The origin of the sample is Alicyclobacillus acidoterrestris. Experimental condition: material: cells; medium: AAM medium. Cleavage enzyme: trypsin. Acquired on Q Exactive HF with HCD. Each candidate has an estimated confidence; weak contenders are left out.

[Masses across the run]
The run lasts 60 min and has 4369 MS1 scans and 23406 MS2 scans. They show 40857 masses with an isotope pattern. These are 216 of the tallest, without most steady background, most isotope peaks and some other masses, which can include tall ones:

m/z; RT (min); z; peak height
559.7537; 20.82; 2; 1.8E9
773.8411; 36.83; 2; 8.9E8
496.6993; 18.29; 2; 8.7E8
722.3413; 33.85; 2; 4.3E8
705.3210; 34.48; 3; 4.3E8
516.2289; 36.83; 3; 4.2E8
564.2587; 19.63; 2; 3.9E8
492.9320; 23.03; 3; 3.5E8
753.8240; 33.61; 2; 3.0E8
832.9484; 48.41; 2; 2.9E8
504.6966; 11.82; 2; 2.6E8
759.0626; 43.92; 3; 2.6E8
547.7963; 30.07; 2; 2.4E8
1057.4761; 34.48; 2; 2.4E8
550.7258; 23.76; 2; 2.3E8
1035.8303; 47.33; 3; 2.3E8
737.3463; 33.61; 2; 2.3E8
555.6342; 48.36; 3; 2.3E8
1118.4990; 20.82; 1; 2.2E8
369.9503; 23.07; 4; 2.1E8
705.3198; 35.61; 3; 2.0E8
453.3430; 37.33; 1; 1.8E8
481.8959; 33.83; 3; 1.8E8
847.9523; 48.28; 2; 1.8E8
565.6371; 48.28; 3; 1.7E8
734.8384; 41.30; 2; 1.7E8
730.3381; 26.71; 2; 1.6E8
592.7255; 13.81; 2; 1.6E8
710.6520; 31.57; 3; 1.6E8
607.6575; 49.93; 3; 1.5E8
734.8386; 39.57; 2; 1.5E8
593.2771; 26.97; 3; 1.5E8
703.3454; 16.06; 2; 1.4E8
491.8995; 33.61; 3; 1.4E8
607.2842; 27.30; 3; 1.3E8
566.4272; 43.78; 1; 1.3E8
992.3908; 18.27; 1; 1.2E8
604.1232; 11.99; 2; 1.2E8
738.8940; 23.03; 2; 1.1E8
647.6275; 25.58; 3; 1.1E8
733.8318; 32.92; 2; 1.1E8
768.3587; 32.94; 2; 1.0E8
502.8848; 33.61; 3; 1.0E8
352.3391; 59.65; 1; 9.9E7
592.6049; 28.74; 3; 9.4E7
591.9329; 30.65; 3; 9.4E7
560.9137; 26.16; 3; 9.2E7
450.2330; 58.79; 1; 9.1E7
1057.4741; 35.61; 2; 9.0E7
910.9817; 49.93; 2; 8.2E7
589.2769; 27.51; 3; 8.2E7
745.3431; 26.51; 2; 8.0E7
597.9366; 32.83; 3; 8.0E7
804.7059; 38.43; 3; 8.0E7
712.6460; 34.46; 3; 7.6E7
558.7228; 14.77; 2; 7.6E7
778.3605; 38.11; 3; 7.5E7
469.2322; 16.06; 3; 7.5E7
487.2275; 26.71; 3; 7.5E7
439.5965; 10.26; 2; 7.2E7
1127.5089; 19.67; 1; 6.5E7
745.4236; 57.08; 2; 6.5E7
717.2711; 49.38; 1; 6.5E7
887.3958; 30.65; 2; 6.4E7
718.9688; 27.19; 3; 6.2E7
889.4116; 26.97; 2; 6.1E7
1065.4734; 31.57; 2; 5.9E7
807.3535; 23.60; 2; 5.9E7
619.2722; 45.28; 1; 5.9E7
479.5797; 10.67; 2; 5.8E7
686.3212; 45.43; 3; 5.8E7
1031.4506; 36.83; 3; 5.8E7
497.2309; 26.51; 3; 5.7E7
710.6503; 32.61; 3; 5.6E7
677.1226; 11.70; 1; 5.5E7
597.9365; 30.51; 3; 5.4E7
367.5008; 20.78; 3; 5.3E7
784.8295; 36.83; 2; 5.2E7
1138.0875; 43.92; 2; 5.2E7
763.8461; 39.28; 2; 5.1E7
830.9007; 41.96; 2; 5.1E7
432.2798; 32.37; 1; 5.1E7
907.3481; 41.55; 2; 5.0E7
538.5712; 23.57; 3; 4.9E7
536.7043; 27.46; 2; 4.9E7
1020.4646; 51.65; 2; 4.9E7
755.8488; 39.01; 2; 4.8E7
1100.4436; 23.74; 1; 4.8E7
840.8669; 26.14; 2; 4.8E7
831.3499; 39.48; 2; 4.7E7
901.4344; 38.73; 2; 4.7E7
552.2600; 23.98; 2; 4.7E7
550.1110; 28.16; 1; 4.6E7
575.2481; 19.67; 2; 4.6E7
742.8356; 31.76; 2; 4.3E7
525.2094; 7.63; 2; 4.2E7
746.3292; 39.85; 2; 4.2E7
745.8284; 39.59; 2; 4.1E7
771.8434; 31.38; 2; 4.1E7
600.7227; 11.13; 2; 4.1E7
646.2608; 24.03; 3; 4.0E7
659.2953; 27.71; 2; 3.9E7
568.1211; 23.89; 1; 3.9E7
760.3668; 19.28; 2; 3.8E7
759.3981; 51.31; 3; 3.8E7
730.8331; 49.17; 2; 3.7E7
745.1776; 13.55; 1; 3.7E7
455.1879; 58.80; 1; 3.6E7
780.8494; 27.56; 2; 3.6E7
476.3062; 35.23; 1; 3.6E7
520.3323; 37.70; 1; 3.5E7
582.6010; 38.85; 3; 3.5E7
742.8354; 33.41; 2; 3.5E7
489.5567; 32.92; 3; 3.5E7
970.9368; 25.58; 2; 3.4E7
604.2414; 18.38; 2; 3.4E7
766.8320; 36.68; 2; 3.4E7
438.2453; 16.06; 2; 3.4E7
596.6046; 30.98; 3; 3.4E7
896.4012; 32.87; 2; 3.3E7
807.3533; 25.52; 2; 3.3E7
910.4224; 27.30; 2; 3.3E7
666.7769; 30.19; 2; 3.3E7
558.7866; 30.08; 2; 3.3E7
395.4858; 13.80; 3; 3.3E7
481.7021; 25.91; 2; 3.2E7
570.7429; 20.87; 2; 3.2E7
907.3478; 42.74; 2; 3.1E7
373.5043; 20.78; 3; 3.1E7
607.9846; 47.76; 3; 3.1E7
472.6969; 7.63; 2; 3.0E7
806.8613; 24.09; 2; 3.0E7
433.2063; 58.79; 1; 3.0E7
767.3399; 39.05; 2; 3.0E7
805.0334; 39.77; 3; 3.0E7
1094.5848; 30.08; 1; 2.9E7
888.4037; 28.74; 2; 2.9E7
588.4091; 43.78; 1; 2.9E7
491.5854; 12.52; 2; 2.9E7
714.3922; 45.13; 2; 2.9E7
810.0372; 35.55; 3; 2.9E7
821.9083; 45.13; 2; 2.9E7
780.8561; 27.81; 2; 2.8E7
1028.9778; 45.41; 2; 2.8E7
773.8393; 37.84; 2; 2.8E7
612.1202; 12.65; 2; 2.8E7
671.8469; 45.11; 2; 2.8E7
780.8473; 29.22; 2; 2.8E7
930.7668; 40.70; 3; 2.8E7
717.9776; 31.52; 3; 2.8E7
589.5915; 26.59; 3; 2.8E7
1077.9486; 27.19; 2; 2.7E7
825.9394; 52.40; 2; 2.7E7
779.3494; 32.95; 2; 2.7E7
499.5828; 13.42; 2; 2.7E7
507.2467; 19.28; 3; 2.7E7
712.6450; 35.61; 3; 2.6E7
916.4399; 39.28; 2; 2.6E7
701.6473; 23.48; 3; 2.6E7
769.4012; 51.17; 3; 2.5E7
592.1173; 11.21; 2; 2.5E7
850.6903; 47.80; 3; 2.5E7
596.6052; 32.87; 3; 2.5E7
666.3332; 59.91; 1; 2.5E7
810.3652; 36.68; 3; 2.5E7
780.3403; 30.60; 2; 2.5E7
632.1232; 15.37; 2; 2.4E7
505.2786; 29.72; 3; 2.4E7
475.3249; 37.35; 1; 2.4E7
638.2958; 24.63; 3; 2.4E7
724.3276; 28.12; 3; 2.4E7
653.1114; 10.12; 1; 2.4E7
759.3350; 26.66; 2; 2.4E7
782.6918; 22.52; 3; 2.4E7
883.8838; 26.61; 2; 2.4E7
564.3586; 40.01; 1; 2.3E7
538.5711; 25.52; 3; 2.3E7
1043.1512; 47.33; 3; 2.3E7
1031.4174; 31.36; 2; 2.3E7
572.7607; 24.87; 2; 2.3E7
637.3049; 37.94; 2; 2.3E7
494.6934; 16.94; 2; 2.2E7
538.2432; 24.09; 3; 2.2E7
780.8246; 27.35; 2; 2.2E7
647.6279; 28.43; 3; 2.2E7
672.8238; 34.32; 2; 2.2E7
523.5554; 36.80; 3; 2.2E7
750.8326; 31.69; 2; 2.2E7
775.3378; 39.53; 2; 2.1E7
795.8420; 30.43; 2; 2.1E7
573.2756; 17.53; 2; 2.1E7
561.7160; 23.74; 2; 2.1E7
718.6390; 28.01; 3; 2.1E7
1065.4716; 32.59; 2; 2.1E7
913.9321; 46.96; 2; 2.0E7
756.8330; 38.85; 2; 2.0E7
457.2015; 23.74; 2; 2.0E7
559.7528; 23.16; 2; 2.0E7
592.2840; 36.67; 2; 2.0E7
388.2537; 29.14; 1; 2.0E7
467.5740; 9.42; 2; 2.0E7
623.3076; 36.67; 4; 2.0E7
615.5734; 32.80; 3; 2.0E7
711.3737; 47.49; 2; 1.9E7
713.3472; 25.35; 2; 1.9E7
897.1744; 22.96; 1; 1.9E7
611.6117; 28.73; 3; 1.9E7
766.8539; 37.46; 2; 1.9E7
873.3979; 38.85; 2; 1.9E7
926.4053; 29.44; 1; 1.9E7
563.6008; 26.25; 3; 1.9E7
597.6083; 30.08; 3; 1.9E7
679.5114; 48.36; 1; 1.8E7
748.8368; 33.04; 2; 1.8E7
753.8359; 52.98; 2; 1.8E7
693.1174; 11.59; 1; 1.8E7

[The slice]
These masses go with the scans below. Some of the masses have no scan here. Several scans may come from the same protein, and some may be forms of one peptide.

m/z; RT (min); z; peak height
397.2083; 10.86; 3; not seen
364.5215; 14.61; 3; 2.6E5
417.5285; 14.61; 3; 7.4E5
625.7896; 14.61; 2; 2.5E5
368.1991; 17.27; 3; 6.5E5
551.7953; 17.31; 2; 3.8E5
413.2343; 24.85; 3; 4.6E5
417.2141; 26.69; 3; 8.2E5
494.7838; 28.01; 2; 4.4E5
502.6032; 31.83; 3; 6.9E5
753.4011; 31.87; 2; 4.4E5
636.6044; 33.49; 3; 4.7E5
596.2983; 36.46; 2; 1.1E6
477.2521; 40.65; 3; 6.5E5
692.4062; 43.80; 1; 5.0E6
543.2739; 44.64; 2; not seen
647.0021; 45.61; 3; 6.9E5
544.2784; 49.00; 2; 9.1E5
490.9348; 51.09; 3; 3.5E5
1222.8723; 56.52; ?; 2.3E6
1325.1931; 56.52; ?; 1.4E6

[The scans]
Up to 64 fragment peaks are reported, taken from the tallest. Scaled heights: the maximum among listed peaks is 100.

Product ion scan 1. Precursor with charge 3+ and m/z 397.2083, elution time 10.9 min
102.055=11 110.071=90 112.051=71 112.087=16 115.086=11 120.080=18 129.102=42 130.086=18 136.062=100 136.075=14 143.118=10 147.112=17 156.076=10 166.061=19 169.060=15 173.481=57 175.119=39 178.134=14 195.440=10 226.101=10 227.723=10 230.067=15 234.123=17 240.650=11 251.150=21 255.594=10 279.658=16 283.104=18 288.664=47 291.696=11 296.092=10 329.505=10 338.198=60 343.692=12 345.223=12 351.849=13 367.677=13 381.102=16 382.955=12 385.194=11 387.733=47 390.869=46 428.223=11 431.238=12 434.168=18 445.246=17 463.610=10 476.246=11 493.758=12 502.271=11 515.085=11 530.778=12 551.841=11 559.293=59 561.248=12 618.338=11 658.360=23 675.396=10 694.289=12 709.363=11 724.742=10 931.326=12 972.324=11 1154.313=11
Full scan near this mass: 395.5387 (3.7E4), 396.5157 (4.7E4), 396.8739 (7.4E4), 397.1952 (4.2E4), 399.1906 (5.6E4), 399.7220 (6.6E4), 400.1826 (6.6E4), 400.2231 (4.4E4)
Annotation:
175.119 → y1 +R
288.664 → y5++
338.198 → y6++ +V
387.733 → y7++ +V
445.246 → y8++ +D
502.271 → y9++ +N
530.778 → y10++ +G
251.150 → y4-H2O++
559.293 → y5-NH3
279.658 → y5-H2O++
658.360 → y6-NH3
493.758 → y9-NH3++
169.060 → b2-NH3
283.104 → b3-NH3
390.869 → prec-H2O+++
112.087 → imm(R-NH3)
Best match: QGNDVVGSRTR as its M+1 isotope
Estimated probability: 0.98
Runners-up: none found
Source protein: Protein RecA (recA, T0DUB6)

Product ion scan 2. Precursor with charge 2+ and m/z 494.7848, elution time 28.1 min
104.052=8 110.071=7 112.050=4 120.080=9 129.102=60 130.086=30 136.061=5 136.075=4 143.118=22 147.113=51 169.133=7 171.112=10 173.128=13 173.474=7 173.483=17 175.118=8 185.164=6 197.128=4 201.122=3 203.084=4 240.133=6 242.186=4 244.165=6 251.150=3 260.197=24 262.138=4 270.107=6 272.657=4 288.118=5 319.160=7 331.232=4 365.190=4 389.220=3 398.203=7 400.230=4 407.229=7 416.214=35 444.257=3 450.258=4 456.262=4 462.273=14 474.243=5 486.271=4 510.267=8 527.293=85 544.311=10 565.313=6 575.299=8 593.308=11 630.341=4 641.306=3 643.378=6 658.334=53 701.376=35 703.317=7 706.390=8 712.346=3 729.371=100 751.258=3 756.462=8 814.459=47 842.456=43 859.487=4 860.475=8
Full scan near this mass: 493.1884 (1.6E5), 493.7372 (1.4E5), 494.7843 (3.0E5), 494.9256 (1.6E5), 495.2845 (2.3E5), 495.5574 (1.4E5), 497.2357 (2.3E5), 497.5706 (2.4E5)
Annotation:
147.113 → y1 +K
260.197 → y2 +L
331.232 → y3 +A
462.273 → y4 +M
527.293 → b5
658.334 → b6 +M
729.371 → b7 +A
365.190 → b7++
842.456 → b8 +L
129.102 → y1-H2O
130.086 → y1-NH3
242.186 → y2-H2O
510.267 → b5-NH3
641.306 → b6-NH3
712.346 → b7-NH3
630.341 → a6
701.376 → a7
814.459 → a8
486.271 → prec-NH3++
203.084 → internal MA
104.052 → imm(M)
Best match: RAALDMALK
Estimated probability: 0.80
Runners-up: none found
Source protein: Protein RecA (recA, T0DUB6), if the peptide is right

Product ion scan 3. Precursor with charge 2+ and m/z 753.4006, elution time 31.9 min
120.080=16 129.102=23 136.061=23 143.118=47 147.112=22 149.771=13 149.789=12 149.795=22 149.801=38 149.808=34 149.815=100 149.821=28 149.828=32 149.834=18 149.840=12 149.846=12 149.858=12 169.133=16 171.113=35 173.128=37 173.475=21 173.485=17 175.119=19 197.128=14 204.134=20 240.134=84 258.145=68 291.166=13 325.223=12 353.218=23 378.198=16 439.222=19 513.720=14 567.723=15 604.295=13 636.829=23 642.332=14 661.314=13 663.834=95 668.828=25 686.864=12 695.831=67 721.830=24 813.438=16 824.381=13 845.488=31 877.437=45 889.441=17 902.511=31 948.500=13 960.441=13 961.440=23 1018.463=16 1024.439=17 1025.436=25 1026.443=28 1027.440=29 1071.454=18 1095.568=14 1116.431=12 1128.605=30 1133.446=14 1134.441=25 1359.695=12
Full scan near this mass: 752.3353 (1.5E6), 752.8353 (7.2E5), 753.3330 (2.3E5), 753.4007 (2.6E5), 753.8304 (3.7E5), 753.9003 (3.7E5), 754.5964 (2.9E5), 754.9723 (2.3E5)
Annotation:
147.112 → y1 +K
204.134 → y2 +G
291.166 → y3 +S
378.198 → y4 +S
604.295 → y6 +PE
661.314 → y7 +G
824.381 → y8 +Y
845.488 → b7
902.511 → b8 +G
1128.605 → b10 +PE
1359.695 → b13 +SSG
129.102 → y1-H2O
Best match: GRIIEIYGPESSGK
Estimated probability: 0.90
Runners-up: none found
Source protein: Protein RecA (recA, T0DUB6)

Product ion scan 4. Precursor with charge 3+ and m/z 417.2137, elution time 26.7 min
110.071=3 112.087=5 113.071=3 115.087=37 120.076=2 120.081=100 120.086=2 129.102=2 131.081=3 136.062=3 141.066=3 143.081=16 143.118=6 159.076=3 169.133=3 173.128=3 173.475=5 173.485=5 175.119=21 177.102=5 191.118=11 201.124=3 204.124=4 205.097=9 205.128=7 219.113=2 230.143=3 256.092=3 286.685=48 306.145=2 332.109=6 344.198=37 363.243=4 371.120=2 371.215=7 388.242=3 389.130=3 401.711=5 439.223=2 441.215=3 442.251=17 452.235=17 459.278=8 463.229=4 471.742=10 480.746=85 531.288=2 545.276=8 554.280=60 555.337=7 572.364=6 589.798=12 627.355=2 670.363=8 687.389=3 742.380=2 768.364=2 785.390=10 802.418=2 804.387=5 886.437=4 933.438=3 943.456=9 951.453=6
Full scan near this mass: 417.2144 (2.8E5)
Annotation:
175.119 → y1 +R
388.242 → y3 +GR
459.278 → y4 +A
230.143 → y4++
572.364 → y5 +L
286.685 → y5++
687.389 → y6 +D
344.198 → y6++
802.418 → y7 +D
401.711 → y7++
452.235 → y8++ +T
480.746 → y9++ +G
554.280 → y10++ +F
589.798 → y11++ +A
143.081 → b2 +AA
371.215 → y3-NH3
442.251 → y4-NH3
555.337 → y5-NH3
670.363 → y6-NH3
785.390 → y7-NH3
886.437 → y8-NH3
943.456 → y9-NH3
471.742 → y9-H2O++
545.276 → y10-H2O++
115.087 → a2
131.081 → internal GT-CO
141.066 → internal GT-H2O
159.076 → internal GT
177.102 → internal FG-CO
191.118 → internal AF-CO
205.097 → internal FG
219.113 → internal AF
306.145 → internal FGT
332.109 → internal TDD
389.130 → internal GTDD
112.087 → imm(R-NH3)
120.081 → imm(F)
Best match: AAFGTDDLAGRR
Estimated probability: 0.99
Runners-up: none found
Source protein: Glu/Leu/Phe/Val dehydrogenase (K1I37_12125, T0BXV8)

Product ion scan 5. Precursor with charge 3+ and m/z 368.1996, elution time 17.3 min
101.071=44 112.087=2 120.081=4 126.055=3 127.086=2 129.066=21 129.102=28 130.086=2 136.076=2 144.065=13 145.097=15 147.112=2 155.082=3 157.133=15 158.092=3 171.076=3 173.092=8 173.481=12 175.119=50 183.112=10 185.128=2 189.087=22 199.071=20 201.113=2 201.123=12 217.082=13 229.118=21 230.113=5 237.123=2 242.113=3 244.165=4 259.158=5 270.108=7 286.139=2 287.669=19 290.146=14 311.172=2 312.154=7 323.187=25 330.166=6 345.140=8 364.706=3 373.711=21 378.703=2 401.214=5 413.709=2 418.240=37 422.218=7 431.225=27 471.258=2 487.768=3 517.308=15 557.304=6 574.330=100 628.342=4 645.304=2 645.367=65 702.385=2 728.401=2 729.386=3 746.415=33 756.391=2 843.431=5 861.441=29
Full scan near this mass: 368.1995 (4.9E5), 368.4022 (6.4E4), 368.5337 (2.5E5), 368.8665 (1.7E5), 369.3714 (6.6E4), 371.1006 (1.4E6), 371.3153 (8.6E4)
Annotation:
175.119 → y1 +R
290.146 → y2 +D
418.240 → y3 +K
517.308 → y4 +V
259.158 → y4++
574.330 → y5 +G
287.669 → y5++
645.367 → y6 +A
323.187 → y6++
746.415 → y7 +T
373.711 → y7++
861.441 → y8 +D
431.225 → y8++
487.768 → y9++ +L
129.066 → b2 +GA
158.092 → y1-NH3
401.214 → y3-NH3
201.113 → y3-NH3++
557.304 → y5-NH3
628.342 → y6-NH3
728.401 → y7-H2O
729.386 → y7-NH3
364.706 → y7-H2O++
843.431 → y8-H2O
422.218 → y8-H2O++
101.071 → a2
145.097 → internal TA-CO
155.082 → internal TA-H2O
157.133 → internal AL-CO
173.092 → internal TA
185.128 → internal AL
189.087 → internal DT-CO
199.071 → internal DT-H2O
201.123 → internal LD-CO
217.082 → internal DT
229.118 → internal LD
230.113 → internal TAG
312.154 → internal LDT-H2O
330.166 → internal LDT
345.140 → internal DTAG
112.087 → imm(R-NH3)
Best match: GALDTAGVKDR
Estimated probability: 0.99
Runners-up: none found
Source protein: Small ribosomal subunit protein uS12 (rpsL, T0BYK5)

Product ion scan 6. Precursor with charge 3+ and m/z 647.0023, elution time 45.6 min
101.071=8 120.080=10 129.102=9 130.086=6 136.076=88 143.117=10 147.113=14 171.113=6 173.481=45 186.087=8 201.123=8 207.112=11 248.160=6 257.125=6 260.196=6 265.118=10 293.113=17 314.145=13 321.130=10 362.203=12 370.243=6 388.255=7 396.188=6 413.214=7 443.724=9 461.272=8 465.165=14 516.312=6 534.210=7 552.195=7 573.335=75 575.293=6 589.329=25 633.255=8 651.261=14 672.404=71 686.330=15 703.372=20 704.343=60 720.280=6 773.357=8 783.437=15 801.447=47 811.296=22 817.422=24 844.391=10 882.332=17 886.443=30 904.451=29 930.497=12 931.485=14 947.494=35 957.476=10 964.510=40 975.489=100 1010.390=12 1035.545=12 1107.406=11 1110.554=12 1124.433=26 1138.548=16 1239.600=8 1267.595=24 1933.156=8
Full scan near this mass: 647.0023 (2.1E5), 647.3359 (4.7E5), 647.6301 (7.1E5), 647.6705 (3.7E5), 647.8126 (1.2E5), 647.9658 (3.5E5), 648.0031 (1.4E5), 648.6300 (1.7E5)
Annotation:
147.113 → y1 +K
260.196 → y2 +L
388.255 → y3 +Q
516.312 → y4 +Q
573.335 → y5 +G
672.404 → y6 +V
801.447 → y7 +E
964.510 → y8 +Y
1035.545 → y9 +A
817.422 → b7
904.451 → b8 +S
975.489 → b9 +A
1138.548 → b10 +Y
1267.595 → b11 +E
129.102 → y1-H2O
130.086 → y1-NH3
370.243 → y3-H2O
783.437 → y7-H2O
686.330 → b6-H2O
886.443 → b8-H2O
443.724 → b8-H2O++
957.476 → b9-H2O
947.494 → a9
1110.554 → a10
1239.600 → a11
186.087 → internal GQ
201.123 → internal LS
257.125 → internal QQ
265.118 → internal YE-CO
293.113 → internal YE
314.145 → internal GQQ
413.214 → internal VGQQ
101.071 → imm(Q)
120.080 → imm(F)
136.076 → imm(Y)
Best match: EFRGVDLSAYEVGQQLK
Estimated probability: 0.99
Runners-up: none found
Source protein: Large ribosomal subunit protein uL3 (rplC, T0D820)

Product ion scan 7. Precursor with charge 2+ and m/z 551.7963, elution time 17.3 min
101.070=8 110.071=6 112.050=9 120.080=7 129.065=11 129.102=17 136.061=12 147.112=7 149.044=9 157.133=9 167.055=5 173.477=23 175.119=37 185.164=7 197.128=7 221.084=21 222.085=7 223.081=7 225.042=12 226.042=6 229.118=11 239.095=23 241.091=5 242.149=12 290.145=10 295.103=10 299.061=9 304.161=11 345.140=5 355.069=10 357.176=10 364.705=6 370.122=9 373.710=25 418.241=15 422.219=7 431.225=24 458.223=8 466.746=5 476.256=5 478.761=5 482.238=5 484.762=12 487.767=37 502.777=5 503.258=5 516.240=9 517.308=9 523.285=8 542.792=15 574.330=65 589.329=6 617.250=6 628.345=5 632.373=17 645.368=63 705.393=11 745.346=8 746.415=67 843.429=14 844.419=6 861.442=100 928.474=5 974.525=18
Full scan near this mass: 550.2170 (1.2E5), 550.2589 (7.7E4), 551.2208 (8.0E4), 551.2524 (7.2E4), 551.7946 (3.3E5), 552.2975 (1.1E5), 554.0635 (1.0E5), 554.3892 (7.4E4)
The same neutral mass as scan 5, in a different charge state and at about the same time. Shared peaks include scan 5's y4, y5, y6, y7, y7++, y8, y8++ and y9++.
Annotation:
175.119 → y1 +R
290.145 → y2 +D
418.241 → y3 +K
517.308 → y4 +V
574.330 → y5 +G
645.368 → y6 +A
746.415 → y7 +T
373.710 → y7++
861.442 → y8 +D
431.225 → y8++
974.525 → y9 +L
487.767 → y9++
523.285 → y10++ +A
129.065 → b2 +GA
242.149 → b3 +L
357.176 → b4 +D
458.223 → b5 +T
928.474 → b10
628.345 → y6-NH3
364.705 → y7-H2O++
843.429 → y8-H2O
844.419 → y8-NH3
422.219 → y8-H2O++
478.761 → y9-H2O++
101.070 → a2
542.792 → prec-H2O++
229.118 → internal LD
345.140 → internal DTAG
Best match: GALDTAGVKDR
Estimated probability: 0.99
Runners-up: none found
Source protein: Small ribosomal subunit protein uS12 (rpsL, T0BYK5)

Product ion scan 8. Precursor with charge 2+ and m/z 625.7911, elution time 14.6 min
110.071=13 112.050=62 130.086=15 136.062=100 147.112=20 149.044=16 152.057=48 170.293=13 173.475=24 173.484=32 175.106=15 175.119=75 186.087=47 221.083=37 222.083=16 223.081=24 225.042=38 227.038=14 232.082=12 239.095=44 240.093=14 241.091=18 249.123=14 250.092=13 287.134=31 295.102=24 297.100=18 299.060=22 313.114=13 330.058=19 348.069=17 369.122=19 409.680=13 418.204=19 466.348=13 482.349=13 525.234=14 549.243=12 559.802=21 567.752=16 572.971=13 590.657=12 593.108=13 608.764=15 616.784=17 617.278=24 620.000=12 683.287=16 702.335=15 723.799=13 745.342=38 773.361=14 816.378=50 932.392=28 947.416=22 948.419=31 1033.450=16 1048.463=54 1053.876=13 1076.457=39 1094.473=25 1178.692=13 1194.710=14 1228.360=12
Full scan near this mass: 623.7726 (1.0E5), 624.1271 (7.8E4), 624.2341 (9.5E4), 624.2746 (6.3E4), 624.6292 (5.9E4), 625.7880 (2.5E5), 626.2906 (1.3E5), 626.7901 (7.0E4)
Annotation:
175.119 → y1 +R
418.204 → y4 +GGE
549.243 → y5 +M
186.087 → b2 +GQ
287.134 → b3 +T
702.335 → b7
947.416 → b10 +MGG
1076.457 → b11 +E
745.342 → y7-NH3
816.378 → y8-NH3
1048.463 → y10-NH3
616.784 → prec-H2O++
617.278 → prec-NH3++
Best match: GQTMAGRMGGER
Estimated probability: 0.99
Runners-up: none found
Source protein: Large ribosomal subunit protein uL3 (rplC, T0D820)

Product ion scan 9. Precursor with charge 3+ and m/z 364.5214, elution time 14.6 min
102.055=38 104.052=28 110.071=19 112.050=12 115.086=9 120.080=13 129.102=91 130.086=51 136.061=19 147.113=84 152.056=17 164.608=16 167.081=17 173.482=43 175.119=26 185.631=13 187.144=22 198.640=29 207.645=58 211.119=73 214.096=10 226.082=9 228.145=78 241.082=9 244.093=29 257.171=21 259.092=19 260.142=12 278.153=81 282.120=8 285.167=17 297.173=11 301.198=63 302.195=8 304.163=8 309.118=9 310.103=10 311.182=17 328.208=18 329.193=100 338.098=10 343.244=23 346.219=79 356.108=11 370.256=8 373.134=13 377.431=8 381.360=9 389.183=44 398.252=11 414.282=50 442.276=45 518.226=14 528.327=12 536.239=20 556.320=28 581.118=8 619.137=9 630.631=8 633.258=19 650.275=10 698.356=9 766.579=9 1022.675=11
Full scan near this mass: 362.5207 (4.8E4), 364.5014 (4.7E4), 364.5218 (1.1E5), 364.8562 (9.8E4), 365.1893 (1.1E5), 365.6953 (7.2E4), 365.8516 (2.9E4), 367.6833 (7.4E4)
Annotation:
147.113 → y1 +K
278.153 → y2 +M
536.239 → y4 +EE
650.275 → y5 +N
228.145 → b2 +AR
329.193 → b3 +T
442.276 → b4 +I
556.320 → b5 +N
129.102 → y1-H2O
130.086 → y1-NH3
260.142 → y2-H2O
389.183 → y3-H2O
518.226 → y4-H2O
633.258 → y5-NH3
211.119 → b2-NH3
311.182 → b3-H2O
301.198 → a3
414.282 → a4
528.327 → a5
226.082 → internal NE-H2O
241.082 → internal EE-H2O
244.093 → internal NE
259.092 → internal EE
373.134 → internal NEE
102.055 → imm(E)
104.052 → imm(M)
Best match: ARTINEEMK
Estimated probability: 0.99
Runners-up: none found
Source protein: NAD-dependent malic enzyme (K1I37_16275, T0CQ26)

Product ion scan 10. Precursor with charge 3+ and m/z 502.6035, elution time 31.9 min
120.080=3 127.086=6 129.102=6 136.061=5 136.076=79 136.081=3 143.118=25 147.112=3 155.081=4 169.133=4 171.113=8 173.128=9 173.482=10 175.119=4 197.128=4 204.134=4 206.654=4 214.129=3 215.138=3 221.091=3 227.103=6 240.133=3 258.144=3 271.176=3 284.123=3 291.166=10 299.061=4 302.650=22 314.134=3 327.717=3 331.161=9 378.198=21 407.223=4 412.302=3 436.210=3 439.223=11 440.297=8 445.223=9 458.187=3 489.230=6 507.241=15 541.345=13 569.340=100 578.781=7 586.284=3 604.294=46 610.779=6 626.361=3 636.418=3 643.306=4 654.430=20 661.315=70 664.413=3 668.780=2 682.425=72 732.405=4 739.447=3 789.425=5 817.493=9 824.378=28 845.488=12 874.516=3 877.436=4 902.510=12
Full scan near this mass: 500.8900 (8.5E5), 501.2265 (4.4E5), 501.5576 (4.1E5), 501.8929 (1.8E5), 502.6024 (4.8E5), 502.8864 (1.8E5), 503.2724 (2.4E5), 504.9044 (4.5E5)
The same neutral mass as scan 3, at another charge and at about the same time. The peaks in common include that scan's b8, y1, y2, y3, y4, y6, y7 and y8.
Annotation:
147.112 → y1 +K
204.134 → y2 +G
291.166 → y3 +S
378.198 → y4 +S
507.241 → y5 +E
604.294 → y6 +P
302.650 → y6++
661.315 → y7 +G
331.161 → y7++
824.378 → y8 +Y
214.129 → b2 +GR
440.297 → b4 +II
569.340 → b5 +E
682.425 → b6 +I
845.488 → b7 +Y
902.510 → b8 +G
129.102 → y1-H2O
489.230 → y5-H2O
586.284 → y6-H2O
643.306 → y7-H2O
664.413 → b6-H2O
412.302 → a4
541.345 → a5
654.430 → a6
817.493 → a7
874.516 → a8
127.086 → internal GP-CO
155.081 → internal GP
221.091 → internal YG
227.103 → internal PE
284.123 → internal GPE
314.134 → internal PES
458.187 → internal PESSG
136.076 → imm(Y)
Best match: GRIIEIYGPESSGK
Estimated probability: 0.99
Runners-up: none found
Source protein: Protein RecA (recA, T0DUB6)

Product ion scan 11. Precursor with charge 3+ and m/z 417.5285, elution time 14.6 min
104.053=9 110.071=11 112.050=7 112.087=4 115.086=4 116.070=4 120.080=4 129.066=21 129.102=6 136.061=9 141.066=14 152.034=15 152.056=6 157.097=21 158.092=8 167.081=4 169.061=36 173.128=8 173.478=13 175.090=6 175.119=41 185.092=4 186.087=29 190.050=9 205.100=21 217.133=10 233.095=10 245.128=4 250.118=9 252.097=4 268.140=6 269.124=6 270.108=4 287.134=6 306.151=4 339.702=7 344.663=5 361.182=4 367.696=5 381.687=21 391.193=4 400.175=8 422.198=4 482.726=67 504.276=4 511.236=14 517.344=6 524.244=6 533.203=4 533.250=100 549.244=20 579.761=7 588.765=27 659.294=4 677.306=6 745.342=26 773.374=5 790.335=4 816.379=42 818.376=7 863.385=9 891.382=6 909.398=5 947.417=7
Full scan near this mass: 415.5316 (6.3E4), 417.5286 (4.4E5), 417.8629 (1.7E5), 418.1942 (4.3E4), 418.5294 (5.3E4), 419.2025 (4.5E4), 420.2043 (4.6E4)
The same neutral mass as scan 8, in a different charge state and at about the same time. Shared peaks include that scan's b2, b3, b10, y1 and y5.
Annotation:
175.119 → y1 +R
361.182 → y3 +GE
549.244 → y5 +MG
381.687 → y7++ +GR
482.726 → y9++ +MA
533.250 → y10++ +T
186.087 → b2 +GQ
287.134 → b3 +T
947.417 → b10
344.663 → y6-NH3++
745.342 → y7-NH3
816.379 → y8-NH3
524.244 → y10-H2O++
588.765 → y11-NH3++
169.061 → b2-NH3
269.124 → b3-H2O
270.108 → b3-NH3
158.092 → a2
129.066 → internal AG
205.100 → internal TM-CO
233.095 → internal TM
104.053 → imm(M)
112.087 → imm(R-NH3)
Best match: GQTMAGRMGGER
Estimated probability: 0.99
Runners-up: none found
Source protein: Large ribosomal subunit protein uL3 (rplC, T0D820)

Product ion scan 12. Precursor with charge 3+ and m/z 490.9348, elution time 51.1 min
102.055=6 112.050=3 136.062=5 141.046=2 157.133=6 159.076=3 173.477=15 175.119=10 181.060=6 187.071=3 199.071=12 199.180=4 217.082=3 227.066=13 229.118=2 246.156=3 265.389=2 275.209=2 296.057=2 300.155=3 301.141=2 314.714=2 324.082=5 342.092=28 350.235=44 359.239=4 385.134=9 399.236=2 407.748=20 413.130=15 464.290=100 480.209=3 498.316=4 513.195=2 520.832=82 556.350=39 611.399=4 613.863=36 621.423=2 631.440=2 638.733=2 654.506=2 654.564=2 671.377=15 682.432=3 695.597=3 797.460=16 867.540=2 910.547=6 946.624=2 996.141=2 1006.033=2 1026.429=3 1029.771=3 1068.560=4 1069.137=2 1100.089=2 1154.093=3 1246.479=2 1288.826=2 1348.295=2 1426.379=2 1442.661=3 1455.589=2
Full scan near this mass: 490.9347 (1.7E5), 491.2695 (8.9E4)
Annotation:
175.119 → y1 +R
246.156 → y2 +A
359.239 → y3 +L
314.714 → y5++ +LR
350.235 → y6++ +A
407.748 → y7++ +D
464.290 → y8++ +L
520.832 → y9++ +I
556.350 → y10++ +A
613.863 → y11++ +D
671.377 → y12++ +D
498.316 → y4-NH3
611.399 → y5-NH3
682.432 → y6-NH3
797.460 → y7-NH3
399.236 → y7-NH3++
910.547 → y8-NH3
227.066 → b2-H2O
342.092 → b3-H2O
413.130 → b4-H2O
102.055 → a1
217.082 → a2
159.076 → internal DA-CO
187.071 → internal DA
229.118 → internal LD
300.155 → internal DAI
Best match: EDDAILDALRLAR
Estimated probability: 0.99
Runners-up: none found
Source protein: Glu/Leu/Phe/Val dehydrogenase (K1I37_12125, T0BXV8)

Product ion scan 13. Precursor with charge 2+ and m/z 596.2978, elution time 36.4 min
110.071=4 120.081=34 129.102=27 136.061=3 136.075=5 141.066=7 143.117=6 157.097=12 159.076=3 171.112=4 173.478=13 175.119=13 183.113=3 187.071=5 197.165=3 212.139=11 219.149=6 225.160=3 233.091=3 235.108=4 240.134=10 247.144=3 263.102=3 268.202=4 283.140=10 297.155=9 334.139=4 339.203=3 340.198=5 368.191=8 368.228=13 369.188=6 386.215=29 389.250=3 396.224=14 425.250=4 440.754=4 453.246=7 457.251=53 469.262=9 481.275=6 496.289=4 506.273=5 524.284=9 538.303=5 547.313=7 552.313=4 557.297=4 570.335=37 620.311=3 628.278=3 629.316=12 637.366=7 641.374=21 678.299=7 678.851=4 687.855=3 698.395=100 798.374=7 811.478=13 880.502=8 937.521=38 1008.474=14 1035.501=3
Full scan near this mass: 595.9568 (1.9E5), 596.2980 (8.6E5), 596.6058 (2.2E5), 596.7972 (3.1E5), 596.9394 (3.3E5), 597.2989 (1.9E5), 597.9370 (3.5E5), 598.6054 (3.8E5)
Annotation:
175.119 → y1 +R
386.215 → y3 +PN
457.251 → y4 +A
570.335 → y5 +I
641.374 → y6 +A
698.395 → y7 +G
811.478 → y8 +L
1035.501 → y10 +GS(+79.97)
157.097 → b2 +GV
369.188 → y3-NH3
880.502 → y9-H3PO4
440.754 → y9-H3PO4++
937.521 → y10-H3PO4
469.262 → y10-H3PO4++
283.140 → b4-H3PO4
396.224 → b5-H3PO4
453.246 → b6-H3PO4
524.284 → b7-H3PO4
637.366 → b8-H3PO4
129.102 → a2
547.313 → prec-H3PO4++
143.117 → internal LG-CO
171.112 → internal LG
Best match: GVGS(+79.97)LGAIAPNR
Estimated probability: 0.99
Runners-up: none found
Source protein: Large ribosomal subunit protein uL3 (rplC, T0D820)

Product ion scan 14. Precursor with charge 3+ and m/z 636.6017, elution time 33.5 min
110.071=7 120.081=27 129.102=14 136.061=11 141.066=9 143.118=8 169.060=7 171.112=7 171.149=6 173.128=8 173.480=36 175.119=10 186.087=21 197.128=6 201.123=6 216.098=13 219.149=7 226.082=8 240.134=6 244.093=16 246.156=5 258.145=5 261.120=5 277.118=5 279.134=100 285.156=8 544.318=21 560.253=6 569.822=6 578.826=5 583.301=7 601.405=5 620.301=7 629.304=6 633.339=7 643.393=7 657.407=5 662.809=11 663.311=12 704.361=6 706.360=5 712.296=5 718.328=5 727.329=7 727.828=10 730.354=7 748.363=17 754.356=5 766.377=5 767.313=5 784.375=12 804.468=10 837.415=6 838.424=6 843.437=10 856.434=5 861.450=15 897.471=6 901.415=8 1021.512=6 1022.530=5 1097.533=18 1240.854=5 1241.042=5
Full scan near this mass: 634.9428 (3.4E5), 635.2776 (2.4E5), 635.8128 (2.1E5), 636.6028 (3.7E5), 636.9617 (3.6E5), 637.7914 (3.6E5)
Annotation:
175.119 → y1 +R
246.156 → y2 +A
544.318 → y5 +GLQ
643.393 → y6 +V
560.253 → y10++
244.093 → b2 +NE
1021.512 → y10-H3PO4
662.809 → y13-H3PO4++
727.329 → y14-H3PO4++
767.313 → y14-H2O++
226.082 → b2-H2O
216.098 → a2
110.071 → imm(H)
663.311 → y13-H3PO4++ isotope
727.828 → y14-H3PO4++ isotope
Best match: NELEGDMGDS(+79.97)HVGLQAR
Estimated probability: 0.98
Runners-up: none found
Source protein: Protein RecA (recA, T0DUB6)

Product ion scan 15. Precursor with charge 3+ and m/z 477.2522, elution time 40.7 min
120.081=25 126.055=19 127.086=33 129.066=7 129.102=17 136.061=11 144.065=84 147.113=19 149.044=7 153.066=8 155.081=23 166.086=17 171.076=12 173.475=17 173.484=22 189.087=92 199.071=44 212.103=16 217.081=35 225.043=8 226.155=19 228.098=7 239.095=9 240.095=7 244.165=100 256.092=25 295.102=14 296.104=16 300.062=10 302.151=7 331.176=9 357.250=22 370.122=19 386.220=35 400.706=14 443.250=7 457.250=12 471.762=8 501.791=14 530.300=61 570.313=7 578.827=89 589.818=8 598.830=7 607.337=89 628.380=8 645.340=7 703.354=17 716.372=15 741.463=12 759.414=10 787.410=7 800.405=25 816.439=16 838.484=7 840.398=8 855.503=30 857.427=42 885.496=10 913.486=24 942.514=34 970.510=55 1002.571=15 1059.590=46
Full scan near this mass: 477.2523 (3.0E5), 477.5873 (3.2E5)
Annotation:
147.113 → y1 +K
244.165 → y2 +P
357.250 → y3 +L
628.380 → y5 +RD
741.463 → y6 +L
855.503 → y7 +N
1002.571 → y8 +F
501.791 → y8++
1059.590 → y9 +G
530.300 → y9++
578.827 → y10++ +P
386.220 → y10+++
607.337 → y11++ +G
217.081 → b2 +DT
129.102 → y1-H2O
226.155 → y2-H2O
838.484 → y7-NH3
570.313 → y10-NH3++
598.830 → y11-NH3++
199.071 → b2-H2O
256.092 → b3-H2O
189.087 → a2
127.086 → internal GP-CO
155.081 → internal GP
212.103 → internal GPG
302.151 → internal PGF
120.081 → imm(F)
Best match: DTGPGFNLRDLPK
Estimated probability: 0.99
Runners-up: none found
Source protein: ATP-binding protein (K1I37_03100, T0BKL5)

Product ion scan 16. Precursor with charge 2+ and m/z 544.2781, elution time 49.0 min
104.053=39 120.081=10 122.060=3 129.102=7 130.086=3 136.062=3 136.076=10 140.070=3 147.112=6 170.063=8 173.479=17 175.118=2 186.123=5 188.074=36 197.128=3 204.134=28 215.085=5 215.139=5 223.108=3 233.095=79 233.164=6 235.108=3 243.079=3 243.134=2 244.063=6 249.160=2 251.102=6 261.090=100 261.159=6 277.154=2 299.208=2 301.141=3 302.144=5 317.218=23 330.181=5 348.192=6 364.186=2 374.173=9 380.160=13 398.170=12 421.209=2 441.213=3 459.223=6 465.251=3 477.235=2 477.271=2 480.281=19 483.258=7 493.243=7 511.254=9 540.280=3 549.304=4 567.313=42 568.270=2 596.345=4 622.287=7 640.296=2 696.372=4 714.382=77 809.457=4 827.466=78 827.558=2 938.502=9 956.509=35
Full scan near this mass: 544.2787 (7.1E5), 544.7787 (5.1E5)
Annotation:
147.112 → y1 +K
204.134 → y2 +G
317.218 → y3 +L
480.281 → y4 +Y
567.313 → y5 +S
714.382 → y6 +F
827.466 → y7 +I
956.509 → y8 +E
261.090 → b2 +ME
374.173 → b3 +I
129.102 → y1-H2O
130.086 → y1-NH3
186.123 → y2-H2O
299.208 → y3-H2O
549.304 → y5-H2O
696.372 → y6-H2O
809.457 → y7-H2O
938.502 → y8-H2O
243.079 → b2-H2O
233.095 → a2
215.139 → internal EI-CO
223.108 → internal SY-CO
233.164 → internal IF-CO
235.108 → internal FS
243.134 → internal EI
249.160 → internal YL-CO
251.102 → internal SY
261.159 → internal IF
277.154 → internal YL
330.181 → internal IFS-H2O
348.192 → internal IFS
364.186 → internal SYL
380.160 → internal FSY-H2O
398.170 → internal FSY
421.209 → internal SYLG
477.235 → internal EIFS
511.254 → internal IFSY
104.053 → imm(M)
120.081 → imm(F)
136.076 → imm(Y)
Best match: MEIFSYLGK
Estimated probability: 0.99
Runners-up: none found
Source protein: Glu/Leu/Phe/Val dehydrogenase (K1I37_12125, T0BXV8)

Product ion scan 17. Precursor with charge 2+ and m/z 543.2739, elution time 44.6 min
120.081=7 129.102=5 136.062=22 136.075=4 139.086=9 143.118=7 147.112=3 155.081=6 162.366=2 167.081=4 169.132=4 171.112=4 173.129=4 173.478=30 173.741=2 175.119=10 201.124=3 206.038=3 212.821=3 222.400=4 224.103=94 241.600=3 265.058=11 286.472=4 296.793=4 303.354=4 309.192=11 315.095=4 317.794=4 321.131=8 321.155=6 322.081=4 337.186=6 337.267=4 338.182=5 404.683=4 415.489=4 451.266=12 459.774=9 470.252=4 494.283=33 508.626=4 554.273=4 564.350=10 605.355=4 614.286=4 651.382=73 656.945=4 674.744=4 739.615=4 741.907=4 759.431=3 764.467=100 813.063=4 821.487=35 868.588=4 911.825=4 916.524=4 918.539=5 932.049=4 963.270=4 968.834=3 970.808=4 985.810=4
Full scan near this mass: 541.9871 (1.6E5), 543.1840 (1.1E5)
Annotation:
175.119 → y1 +R
338.182 → y2 +Y
451.266 → y3 +I
564.350 → y4 +L
651.382 → y5 +S
764.467 → y6 +I
821.487 → y7 +G
918.539 → y8 +P
459.774 → y8++
265.058 → b2 +S(+79.97)P
322.081 → b3 +G
321.155 → y2-NH3
167.081 → b2-H3PO4
224.103 → b3-H3PO4
337.186 → b4-H3PO4
494.283 → prec-H3PO4++
143.118 → internal GI-CO
155.081 → internal PG
171.112 → internal GI
173.129 → internal IS-CO
201.124 → internal IS
136.075 → imm(Y)
Best match: S(+79.97)PGISLIYR
Estimated probability: 0.99
Runners-up: none found
Source protein: NAD-dependent malic enzyme (K1I37_16275, T0CQ26)

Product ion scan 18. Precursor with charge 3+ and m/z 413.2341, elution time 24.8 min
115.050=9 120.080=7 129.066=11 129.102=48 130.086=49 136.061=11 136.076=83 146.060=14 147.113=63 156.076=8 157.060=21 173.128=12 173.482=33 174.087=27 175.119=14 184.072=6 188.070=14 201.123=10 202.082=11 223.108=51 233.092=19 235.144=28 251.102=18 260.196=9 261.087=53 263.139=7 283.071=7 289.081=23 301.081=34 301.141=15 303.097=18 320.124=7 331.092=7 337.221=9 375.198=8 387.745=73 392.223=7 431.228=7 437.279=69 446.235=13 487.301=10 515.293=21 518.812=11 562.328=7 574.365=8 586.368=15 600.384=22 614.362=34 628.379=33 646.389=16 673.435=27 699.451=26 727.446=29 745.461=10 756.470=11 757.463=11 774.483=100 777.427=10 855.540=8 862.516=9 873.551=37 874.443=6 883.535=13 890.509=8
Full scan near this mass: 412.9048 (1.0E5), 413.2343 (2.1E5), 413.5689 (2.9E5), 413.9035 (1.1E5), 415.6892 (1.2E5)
Annotation:
147.113 → y1 +K
260.196 → y2 +I
574.365 → y5 +RSA
673.435 → y6 +V
337.221 → y6++
774.483 → y7 +T
387.745 → y7++
873.551 → y8 +V
437.279 → y8++
518.812 → y9++ +Y
562.328 → y10++ +S
202.082 → b2 +NS
129.102 → y1-H2O
130.086 → y1-NH3
201.123 → y4-NH3++
756.470 → y7-H2O
757.463 → y7-NH3
855.540 → y8-H2O
184.072 → b2-H2O
174.087 → a2
223.108 → internal SY-CO
233.092 → internal SY-H2O
235.144 → internal YV-CO
251.102 → internal SY
263.139 → internal YV
136.076 → imm(Y)
Best match: NSYVTVRSAIK
Estimated probability: 0.99
Runners-up: none found
Source protein: Large ribosomal subunit protein uL3 (rplC, T0D820)

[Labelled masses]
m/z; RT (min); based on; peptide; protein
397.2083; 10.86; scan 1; QGNDVVGSRTR as its M+1 isotope; recA
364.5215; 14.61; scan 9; ARTINEEMK; NAD-dependent malic enzyme (T0CQ26)
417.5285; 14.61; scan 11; GQTMAGRMGGER; rplC
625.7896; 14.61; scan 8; GQTMAGRMGGER; rplC
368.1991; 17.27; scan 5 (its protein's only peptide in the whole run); GALDTAGVKDR; rpsL (rests on one peptide)
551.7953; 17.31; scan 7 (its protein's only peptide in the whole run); GALDTAGVKDR; rpsL (rests on one peptide)
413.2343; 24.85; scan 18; NSYVTVRSAIK; rplC
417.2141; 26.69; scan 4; AAFGTDDLAGRR; Glu/Leu/Phe/Val dehydrogenase (T0BXV8)
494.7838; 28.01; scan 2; RAALDMALK (uncertain); recA, if the peptide is right
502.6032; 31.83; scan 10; GRIIEIYGPESSGK; recA
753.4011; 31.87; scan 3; GRIIEIYGPESSGK; recA
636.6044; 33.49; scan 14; NELEGDMGDS(+79.97)HVGLQAR; recA
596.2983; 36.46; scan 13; GVGS(+79.97)LGAIAPNR; rplC
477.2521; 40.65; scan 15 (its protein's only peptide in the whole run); DTGPGFNLRDLPK; ATP-binding protein (T0BKL5) (rests on one peptide)
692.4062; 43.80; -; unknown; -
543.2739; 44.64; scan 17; S(+79.97)PGISLIYR; NAD-dependent malic enzyme (T0CQ26)
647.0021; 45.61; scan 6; EFRGVDLSAYEVGQQLK; rplC
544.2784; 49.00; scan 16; MEIFSYLGK; Glu/Leu/Phe/Val dehydrogenase (T0BXV8)
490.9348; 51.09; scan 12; EDDAILDALRLAR; Glu/Leu/Phe/Val dehydrogenase (T0BXV8)
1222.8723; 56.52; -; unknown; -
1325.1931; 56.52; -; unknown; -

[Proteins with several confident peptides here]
- Scans 1, 3, 10 and 14: 3 peptides of Protein RecA (recA, T0DUB6). These scans cover residues 58-71, 152-168 and 232-242 of its 356 residues. Scan 2 may belong here too.
- Scans 4, 12 and 16: 3 peptides of Glu/Leu/Phe/Val dehydrogenase (K1I37_12125, T0BXV8). These scans cover residues 1-9, 51-63 and 164-175 of its 362 residues.
- Scans 6, 8, 11, 13 and 18: 4 peptides of Large ribosomal subunit protein uL3 (rplC, T0D820). These scans cover residues 81-97, 141-152, 156-167 and 196-206 of its 209 residues.
- Scans 9 and 17: 2 peptides of NAD-dependent malic enzyme (K1I37_16275, T0CQ26). These scans cover residues 5-13 and 408-416 of its 474 residues.